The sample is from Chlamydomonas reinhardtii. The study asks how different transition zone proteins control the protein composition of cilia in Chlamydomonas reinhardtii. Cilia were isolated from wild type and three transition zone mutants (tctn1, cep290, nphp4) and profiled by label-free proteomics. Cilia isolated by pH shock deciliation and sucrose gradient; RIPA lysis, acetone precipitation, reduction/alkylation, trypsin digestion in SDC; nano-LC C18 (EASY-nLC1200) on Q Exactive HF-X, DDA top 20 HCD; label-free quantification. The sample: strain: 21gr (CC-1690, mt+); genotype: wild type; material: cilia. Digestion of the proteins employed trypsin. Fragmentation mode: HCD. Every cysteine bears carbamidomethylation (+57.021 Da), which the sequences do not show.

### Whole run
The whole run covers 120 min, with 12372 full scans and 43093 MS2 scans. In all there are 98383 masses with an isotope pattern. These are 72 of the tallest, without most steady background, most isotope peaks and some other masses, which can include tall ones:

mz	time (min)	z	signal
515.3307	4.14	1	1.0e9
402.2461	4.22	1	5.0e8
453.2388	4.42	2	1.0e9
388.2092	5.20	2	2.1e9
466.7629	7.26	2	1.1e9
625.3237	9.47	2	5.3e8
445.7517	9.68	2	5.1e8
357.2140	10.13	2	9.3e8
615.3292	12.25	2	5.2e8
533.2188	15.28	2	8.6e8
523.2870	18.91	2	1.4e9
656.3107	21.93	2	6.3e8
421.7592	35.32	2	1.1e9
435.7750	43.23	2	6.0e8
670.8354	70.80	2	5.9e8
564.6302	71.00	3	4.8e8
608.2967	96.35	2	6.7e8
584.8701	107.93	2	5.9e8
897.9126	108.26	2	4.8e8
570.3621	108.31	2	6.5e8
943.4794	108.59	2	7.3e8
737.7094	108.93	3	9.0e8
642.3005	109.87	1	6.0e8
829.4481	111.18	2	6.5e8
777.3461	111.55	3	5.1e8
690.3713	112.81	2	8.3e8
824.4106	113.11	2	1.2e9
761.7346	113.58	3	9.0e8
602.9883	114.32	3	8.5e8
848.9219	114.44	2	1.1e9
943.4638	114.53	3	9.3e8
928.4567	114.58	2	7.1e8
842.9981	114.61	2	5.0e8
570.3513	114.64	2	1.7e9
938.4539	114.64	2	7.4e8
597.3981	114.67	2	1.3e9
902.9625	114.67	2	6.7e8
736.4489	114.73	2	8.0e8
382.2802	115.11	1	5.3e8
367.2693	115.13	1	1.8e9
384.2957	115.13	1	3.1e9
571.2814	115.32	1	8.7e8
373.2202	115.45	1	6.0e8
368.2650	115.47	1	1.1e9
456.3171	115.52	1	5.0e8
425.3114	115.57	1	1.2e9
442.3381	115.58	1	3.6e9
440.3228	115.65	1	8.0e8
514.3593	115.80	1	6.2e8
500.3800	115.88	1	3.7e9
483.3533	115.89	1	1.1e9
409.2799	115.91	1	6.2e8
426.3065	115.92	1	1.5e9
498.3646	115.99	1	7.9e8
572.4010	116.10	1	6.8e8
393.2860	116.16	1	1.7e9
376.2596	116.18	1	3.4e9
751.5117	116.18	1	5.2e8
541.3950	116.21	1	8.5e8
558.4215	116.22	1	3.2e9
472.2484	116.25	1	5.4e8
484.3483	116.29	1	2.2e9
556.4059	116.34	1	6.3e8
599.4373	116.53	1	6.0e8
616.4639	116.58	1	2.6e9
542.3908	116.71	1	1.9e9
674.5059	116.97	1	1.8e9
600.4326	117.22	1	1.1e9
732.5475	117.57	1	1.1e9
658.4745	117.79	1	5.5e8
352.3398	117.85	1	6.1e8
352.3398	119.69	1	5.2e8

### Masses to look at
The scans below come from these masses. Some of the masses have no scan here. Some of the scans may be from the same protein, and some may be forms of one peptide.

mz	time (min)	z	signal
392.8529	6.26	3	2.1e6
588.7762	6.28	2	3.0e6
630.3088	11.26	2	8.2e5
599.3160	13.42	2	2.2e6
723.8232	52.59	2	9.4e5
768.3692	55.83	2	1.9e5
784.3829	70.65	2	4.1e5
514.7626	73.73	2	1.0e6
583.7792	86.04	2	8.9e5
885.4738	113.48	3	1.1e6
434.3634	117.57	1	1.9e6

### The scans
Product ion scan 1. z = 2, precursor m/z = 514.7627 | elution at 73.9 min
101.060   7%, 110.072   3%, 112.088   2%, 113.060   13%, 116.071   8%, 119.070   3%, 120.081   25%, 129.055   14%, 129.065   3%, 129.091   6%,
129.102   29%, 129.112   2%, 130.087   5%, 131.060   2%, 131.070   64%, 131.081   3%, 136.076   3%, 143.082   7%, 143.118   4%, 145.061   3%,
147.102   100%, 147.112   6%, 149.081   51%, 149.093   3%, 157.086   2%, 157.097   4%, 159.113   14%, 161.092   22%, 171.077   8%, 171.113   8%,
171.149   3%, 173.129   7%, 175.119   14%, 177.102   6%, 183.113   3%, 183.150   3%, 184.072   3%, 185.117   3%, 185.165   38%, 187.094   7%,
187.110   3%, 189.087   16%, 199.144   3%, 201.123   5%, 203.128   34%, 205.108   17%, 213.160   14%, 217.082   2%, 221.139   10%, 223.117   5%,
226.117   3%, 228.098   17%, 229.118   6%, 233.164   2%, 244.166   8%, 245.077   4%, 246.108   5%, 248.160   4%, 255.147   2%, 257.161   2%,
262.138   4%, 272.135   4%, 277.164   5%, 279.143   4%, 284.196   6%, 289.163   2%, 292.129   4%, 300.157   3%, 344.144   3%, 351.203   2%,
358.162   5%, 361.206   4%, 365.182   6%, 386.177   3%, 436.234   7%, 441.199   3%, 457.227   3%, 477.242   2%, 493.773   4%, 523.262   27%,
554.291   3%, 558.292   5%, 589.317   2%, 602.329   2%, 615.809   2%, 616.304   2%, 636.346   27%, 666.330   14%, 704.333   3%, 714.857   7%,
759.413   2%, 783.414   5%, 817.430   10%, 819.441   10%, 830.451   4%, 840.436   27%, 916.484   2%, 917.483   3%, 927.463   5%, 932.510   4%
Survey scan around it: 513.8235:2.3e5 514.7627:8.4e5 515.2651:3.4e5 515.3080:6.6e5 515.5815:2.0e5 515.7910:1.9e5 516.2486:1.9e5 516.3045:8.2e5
Possible identities: {"TSGFLSFNR": "firm, 99%"}
Protein: EF-hand domain-containing protein (CHLRE_12g505250v5, A8IJV3)
Fragment matches: R-NH3 immonium at 112.09; F immonium at 120.08; R immonium at 129.11; a2 at 161.09; b2-H2O at 171.08; y1 at 175.12; b2 at 189.09; b3-H2O at 228.10; b3 at 246.11; y2-NH3 at 272.14; y2 at 289.16; int(SGF) at 292.13; y3 at 436.23; y4 at 523.26; y5 at 636.35; y6 at 783.41; y7 at 840.44; y8 at 927.46

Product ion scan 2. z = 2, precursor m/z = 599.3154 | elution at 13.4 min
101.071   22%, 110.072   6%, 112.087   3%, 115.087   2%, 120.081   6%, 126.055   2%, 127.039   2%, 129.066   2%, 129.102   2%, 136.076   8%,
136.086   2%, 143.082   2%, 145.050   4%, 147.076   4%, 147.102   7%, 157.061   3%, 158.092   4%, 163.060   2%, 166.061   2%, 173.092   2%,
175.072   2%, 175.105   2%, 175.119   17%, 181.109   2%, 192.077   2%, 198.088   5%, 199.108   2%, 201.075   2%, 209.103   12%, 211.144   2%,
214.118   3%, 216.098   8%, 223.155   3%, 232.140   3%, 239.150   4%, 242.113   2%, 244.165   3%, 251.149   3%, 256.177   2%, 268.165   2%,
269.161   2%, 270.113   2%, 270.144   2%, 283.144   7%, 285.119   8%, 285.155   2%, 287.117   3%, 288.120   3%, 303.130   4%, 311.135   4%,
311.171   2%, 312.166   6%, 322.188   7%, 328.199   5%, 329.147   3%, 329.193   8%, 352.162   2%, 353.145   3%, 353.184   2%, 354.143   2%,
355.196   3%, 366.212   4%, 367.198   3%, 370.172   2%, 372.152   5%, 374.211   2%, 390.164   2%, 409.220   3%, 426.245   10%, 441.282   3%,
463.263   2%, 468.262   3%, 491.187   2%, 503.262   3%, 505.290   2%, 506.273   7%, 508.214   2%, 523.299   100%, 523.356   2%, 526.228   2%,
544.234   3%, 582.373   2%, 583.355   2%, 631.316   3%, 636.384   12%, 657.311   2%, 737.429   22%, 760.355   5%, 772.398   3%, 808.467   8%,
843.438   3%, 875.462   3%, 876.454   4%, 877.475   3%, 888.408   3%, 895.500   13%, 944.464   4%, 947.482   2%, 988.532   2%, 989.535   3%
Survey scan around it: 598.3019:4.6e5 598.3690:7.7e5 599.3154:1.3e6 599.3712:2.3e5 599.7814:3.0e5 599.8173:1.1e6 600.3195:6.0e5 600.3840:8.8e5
Possible identities: {"SSQSATLPPPGR": "firm, 99%"}
Protein: EF-hand domain-containing protein (CHLRE_12g505250v5, A8IJV3)
Fragment matches: Q immonium at 101.07; R-NH3 immonium at 112.09; a2 at 147.08; b2-H2O at 157.06; y1-NH3 at 158.09; int(AT) at 173.09; b2 at 175.07; y1 at 175.12; int(SQ-H2O) at 198.09; int(LP) at 211.14; int(SQ) at 216.10; y2 at 232.14; b3-H2O at 285.12; b3 at 303.13; y3-NH3 at 312.17; y3 at 329.19; b4-H2O at 372.15; b4 at 390.16; y4-NH3 at 409.22; y4 at 426.25; y5-NH3 at 506.27; y5 at 523.30; b6-H2O at 544.23; y6 at 636.38; y7 at 737.43; y8 at 808.47; y9 at 895.50

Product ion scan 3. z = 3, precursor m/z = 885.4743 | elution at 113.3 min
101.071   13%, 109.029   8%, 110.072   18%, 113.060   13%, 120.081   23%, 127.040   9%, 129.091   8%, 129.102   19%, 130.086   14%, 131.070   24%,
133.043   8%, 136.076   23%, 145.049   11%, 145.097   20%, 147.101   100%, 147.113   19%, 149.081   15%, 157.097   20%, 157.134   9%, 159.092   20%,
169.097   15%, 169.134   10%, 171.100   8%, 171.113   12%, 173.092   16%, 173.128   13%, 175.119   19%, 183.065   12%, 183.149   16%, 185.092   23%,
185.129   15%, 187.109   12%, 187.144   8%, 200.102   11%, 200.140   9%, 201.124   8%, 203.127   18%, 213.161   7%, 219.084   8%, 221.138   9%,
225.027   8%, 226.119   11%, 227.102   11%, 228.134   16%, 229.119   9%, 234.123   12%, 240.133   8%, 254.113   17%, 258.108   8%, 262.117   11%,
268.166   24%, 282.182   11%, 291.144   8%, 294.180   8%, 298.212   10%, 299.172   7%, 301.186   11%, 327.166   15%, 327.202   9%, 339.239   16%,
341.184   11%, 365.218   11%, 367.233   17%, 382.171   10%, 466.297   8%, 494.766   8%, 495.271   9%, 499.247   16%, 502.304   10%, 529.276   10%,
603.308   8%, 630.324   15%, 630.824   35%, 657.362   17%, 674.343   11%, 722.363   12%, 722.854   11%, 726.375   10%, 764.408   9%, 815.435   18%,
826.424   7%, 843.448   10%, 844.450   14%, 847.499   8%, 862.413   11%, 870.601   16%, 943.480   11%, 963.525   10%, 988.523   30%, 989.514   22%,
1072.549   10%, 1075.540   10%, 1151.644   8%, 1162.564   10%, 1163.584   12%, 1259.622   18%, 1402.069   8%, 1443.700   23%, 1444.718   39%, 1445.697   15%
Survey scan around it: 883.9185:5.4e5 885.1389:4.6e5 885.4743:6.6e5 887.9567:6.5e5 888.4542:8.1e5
Possible identities: {"TASGTVVQVPLGVPSPSSPQAQAQAFK isolated at M+2": "good, 90%"}
Protein: EF-hand domain-containing protein (CHLRE_12g505250v5, A8IJV3)
Fragment matches: Q immonium at 101.07; F immonium at 120.08; y1-H2O at 129.10; y1-NH3 at 130.09; a2 at 145.10; y1 at 147.11; b2 at 173.09; int(PLG) at 268.17; y2 at 294.18; int(VVQ) at 327.20; y3 at 365.22; int(VPLG) at 367.23; y9²⁺ at 494.77; y9²⁺ iso1 at 495.27; b6-H2O at 499.25; y10-H2O²⁺ at 529.28; y12²⁺ at 630.32; y12²⁺ iso1 at 630.82; y14²⁺ at 722.36; b8-H2O at 726.38; b9-NH3 at 826.42; b9 at 843.45; b9 iso1 at 844.45; y9 at 988.52; y10 at 1075.54; y11 at 1162.56; y12 at 1259.62; y14 at 1443.70

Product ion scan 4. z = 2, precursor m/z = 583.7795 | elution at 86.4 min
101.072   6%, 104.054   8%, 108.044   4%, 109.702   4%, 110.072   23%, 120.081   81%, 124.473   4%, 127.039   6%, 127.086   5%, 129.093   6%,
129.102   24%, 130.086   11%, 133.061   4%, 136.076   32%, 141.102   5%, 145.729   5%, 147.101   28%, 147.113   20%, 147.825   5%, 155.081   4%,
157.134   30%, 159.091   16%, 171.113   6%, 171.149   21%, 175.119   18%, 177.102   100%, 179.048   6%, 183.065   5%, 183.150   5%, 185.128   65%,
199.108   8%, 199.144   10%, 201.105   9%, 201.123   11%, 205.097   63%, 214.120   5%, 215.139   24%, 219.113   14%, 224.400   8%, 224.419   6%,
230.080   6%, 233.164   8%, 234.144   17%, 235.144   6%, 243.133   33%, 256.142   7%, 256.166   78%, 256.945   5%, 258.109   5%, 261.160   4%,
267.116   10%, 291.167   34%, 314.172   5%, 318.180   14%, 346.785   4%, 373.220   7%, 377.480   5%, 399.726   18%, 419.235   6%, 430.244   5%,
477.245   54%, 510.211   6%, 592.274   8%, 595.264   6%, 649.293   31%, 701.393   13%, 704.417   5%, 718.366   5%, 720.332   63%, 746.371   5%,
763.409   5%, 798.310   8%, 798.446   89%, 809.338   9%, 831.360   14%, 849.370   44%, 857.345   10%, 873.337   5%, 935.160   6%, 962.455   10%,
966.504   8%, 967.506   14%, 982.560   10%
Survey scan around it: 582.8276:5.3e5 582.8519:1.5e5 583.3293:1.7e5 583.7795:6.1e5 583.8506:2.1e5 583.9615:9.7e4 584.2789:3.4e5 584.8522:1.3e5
Possible identities: {"GFLEAGDWGSK": "firm, 99%"}
Protein: EF-hand domain-containing protein (CHLRE_12g505250v5, A8IJV3)
Fragment matches: F immonium at 120.08; y1-H2O at 129.10; y1-NH3 at 130.09; y1 at 147.11; W immonium at 159.09; a2 at 177.10; b2 at 205.10; int(LE-CO) at 215.14; int(FL-CO) at 233.16; y2 at 234.14; int(LE) at 243.13; int(EAG) at 258.11; int(FL) at 261.16; y3 at 291.17; int(LEA) at 314.17; b3 at 318.18; y4 at 477.25; y5 at 592.27; y6 at 649.29; y7 at 720.33; y8-H2O at 831.36; y8 at 849.37; y9 at 962.46

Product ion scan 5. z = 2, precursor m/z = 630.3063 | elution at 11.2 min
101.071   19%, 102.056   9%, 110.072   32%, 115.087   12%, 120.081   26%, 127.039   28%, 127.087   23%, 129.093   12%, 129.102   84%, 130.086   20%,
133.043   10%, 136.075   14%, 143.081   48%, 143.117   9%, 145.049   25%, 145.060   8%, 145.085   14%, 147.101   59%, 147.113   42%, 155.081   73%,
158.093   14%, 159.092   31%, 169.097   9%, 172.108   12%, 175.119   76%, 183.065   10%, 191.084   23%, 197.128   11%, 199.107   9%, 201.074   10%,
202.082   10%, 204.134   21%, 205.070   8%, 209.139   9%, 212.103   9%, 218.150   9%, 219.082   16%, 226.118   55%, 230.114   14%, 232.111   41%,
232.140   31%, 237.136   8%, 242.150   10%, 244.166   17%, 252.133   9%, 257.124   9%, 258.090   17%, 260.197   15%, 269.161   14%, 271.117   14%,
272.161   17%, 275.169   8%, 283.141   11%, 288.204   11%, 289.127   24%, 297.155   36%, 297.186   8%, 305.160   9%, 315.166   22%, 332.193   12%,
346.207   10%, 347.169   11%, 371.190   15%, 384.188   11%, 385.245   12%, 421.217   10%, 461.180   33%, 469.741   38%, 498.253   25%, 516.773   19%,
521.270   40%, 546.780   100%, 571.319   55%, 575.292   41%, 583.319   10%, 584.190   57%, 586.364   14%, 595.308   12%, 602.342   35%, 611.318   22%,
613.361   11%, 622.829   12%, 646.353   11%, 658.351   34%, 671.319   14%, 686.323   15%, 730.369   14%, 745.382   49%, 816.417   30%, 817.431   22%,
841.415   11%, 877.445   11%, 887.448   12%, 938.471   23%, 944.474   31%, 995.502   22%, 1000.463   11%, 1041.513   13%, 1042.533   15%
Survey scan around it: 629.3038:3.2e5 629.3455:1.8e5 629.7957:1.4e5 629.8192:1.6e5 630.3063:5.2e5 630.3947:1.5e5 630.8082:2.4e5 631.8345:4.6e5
Possible identities: {"SMPGAASSPGAAGAK": "firm, 99%"}
Protein: Uncharacterized protein (CHLRE_02g077401v5, A0A2K3E099)
Fragment matches: y1-H2O at 129.10; y1-NH3 at 130.09; y1 at 147.11; a2 at 191.08; y2 at 218.15; b2 at 219.08; y3 at 275.17; y4 at 346.21; y13²⁺ at 521.27; y7 at 571.32; y8 at 658.35; y9 at 745.38; y10 at 816.42; y11 at 887.45; y12 at 944.47; y13 at 1041.51

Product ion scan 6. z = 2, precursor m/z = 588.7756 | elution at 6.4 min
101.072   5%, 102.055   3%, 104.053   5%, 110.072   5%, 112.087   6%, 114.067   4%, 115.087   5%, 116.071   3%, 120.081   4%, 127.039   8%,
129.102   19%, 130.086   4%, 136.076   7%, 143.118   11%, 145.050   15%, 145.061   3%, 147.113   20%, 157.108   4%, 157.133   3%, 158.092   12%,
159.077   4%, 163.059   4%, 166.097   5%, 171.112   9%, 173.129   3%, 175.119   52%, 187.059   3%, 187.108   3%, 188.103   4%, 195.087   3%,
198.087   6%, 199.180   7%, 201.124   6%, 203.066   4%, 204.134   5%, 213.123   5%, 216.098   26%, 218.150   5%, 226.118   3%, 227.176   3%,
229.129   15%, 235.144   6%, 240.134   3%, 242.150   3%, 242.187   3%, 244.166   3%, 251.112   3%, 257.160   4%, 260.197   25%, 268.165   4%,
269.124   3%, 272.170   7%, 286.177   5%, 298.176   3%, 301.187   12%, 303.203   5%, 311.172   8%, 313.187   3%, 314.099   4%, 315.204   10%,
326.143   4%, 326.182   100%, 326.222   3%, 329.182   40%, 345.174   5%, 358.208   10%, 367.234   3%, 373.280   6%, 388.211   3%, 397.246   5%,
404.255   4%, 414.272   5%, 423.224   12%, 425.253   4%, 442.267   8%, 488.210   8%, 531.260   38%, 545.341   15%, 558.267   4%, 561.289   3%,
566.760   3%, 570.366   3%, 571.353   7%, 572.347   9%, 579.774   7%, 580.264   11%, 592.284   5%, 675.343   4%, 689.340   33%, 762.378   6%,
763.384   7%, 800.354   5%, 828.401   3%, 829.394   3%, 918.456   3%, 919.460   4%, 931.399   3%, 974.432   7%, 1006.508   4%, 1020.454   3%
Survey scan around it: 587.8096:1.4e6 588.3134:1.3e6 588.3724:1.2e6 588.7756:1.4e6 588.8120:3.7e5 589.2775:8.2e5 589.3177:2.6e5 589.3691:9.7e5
Possible identities: {"DSERPGTGMAR": "firm, 99%"}
Protein: EF-hand domain-containing protein (CHLRE_12g505250v5, A8IJV3)
Fragment matches: E immonium at 102.06; M immonium at 104.05; R-NH3 immonium at 112.09; y1-H2O at 157.11; y1-NH3 at 158.09; y1 at 175.12; int(GTG-H2O) at 198.09; b2 at 203.07; int(GTG) at 216.10; y2-NH3 at 229.13; b3-H2O at 314.10; y7²⁺ at 345.17; y8²⁺ at 423.22; b4 at 488.21; y10²⁺ at 531.26; p-H2O²⁺ at 579.77; p-NH3²⁺ at 580.26; y6 at 592.28; y7 at 689.34; b8 at 800.35; b9 at 931.40

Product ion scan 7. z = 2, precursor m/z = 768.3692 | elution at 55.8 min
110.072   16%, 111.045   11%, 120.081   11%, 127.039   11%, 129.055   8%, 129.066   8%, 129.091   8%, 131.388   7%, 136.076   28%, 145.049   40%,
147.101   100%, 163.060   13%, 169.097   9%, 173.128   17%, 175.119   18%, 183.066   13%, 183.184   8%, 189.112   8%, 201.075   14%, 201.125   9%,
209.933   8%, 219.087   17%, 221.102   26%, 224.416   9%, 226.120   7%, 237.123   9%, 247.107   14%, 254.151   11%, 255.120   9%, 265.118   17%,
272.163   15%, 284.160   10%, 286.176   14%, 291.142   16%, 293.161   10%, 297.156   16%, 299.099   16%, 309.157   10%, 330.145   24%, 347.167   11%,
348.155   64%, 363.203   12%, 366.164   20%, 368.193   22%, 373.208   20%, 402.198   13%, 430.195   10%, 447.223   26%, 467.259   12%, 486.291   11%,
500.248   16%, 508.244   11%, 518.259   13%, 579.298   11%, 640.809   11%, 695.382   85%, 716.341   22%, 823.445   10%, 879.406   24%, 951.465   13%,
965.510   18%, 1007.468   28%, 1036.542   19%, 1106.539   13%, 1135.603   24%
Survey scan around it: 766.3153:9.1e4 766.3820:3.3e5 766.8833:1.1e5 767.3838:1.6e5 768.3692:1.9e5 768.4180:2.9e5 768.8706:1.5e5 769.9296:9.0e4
Possible identities: {"DGSGLVQYHEFQR": "firm, 99%"}
Protein: EF-hand domain-containing protein (CHLRE_12g505250v5, A8IJV3)
Fragment matches: H immonium at 110.07; F immonium at 120.08; Y immonium at 136.08; y1 at 175.12; b4-H2O at 299.10; a5 at 402.20; b5 at 430.20; y4 at 579.30; y5 at 716.34; y6 at 879.41; y7 at 1007.47; y8 at 1106.54

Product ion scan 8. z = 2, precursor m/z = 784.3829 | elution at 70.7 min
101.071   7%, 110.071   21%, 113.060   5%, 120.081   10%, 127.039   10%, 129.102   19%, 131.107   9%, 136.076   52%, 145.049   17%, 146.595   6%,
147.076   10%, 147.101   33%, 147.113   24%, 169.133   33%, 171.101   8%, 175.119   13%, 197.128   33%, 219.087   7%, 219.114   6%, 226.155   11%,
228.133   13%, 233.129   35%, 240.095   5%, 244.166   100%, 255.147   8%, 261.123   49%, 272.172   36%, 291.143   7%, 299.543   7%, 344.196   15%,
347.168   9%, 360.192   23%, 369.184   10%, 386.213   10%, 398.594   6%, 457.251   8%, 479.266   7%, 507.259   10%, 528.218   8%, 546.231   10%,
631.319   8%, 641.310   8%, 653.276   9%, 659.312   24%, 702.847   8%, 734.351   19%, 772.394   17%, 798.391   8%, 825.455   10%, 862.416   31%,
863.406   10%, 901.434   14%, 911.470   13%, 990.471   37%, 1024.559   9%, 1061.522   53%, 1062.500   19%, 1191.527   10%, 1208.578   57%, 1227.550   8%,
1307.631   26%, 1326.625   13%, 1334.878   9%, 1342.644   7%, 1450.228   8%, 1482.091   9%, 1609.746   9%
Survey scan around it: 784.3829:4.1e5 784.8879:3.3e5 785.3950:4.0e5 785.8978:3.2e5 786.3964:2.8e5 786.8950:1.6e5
Possible identities: {"YPVFAQQNYANPR": "good, 90%"}
Protein: Cytochrome f (petA, P23577)
Fragment matches: Q immonium at 101.07; F immonium at 120.08; Y immonium at 136.08; int(PV-CO) at 169.13; y1 at 175.12; int(PV) at 197.13; int(FA) at 219.11; a2 at 233.13; y2-NH3 at 255.15; b2 at 261.12; y2 at 272.17; int(PVF) at 344.20; int(FAQ) at 347.17; b3 at 360.19; y3-NH3 at 369.18; y3 at 386.21; y4 at 457.25; a4 at 479.27; b4 at 507.26; y12²⁺ at 702.85; y6 at 734.35; y7 at 862.42; y8 at 990.47; y9 at 1061.52; y10 at 1208.58; y11 at 1307.63

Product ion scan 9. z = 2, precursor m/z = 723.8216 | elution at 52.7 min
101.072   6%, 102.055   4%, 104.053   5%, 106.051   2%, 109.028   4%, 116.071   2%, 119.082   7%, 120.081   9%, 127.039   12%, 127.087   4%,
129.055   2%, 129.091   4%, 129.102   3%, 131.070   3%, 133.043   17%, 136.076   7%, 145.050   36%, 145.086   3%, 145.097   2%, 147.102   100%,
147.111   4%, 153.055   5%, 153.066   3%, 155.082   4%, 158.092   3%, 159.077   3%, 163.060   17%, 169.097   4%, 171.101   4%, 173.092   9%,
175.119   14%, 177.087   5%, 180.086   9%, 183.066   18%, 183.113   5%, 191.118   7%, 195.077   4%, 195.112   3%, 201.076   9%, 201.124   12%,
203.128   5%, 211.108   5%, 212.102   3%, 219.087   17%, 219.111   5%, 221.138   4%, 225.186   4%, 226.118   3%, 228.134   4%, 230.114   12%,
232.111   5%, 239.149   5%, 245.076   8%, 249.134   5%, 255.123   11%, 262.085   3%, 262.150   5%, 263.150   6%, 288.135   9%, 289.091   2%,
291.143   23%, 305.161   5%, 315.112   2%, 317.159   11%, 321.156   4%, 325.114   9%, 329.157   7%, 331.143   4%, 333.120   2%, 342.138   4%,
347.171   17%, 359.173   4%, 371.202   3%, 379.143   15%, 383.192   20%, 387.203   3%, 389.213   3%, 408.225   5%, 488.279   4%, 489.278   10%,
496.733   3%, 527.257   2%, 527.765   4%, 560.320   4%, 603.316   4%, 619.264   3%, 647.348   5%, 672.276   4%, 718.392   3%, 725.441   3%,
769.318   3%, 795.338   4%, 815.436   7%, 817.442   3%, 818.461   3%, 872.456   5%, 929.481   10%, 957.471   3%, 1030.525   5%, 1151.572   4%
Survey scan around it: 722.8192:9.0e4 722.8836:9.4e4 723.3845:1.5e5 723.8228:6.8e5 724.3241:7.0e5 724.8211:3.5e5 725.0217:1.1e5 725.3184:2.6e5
Possible identities: no peptide assigned

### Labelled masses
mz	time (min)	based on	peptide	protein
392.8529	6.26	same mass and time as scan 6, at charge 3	DSERPGTGMAR	EF-hand domain-containing protein (A8IJV3)
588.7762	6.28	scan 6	DSERPGTGMAR	EF-hand domain-containing protein (A8IJV3)
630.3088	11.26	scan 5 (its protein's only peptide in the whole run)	SMPGAASSPGAAGAK	Uncharacterized protein (A0A2K3E099) (rests on one peptide)
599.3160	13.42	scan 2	SSQSATLPPPGR	EF-hand domain-containing protein (A8IJV3)
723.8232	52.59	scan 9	unassigned	-
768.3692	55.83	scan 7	DGSGLVQYHEFQR	EF-hand domain-containing protein (A8IJV3)
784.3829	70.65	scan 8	YPVFAQQNYANPR	petA
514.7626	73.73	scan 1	TSGFLSFNR	EF-hand domain-containing protein (A8IJV3)
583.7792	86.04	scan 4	GFLEAGDWGSK	EF-hand domain-containing protein (A8IJV3)
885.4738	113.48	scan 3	TASGTVVQVPLGVPSPSSPQAQAQAFK isolated at M+2	EF-hand domain-containing protein (A8IJV3)
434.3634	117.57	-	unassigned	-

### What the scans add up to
- Scans 1, 2, 3, 4, 6 and 7: 6 peptides of EF-hand domain-containing protein (CHLRE_12g505250v5, A8IJV3). These scans cover residues 83-91, 179-190, 220-257, 310-320 and 437-449 of its 459 residues.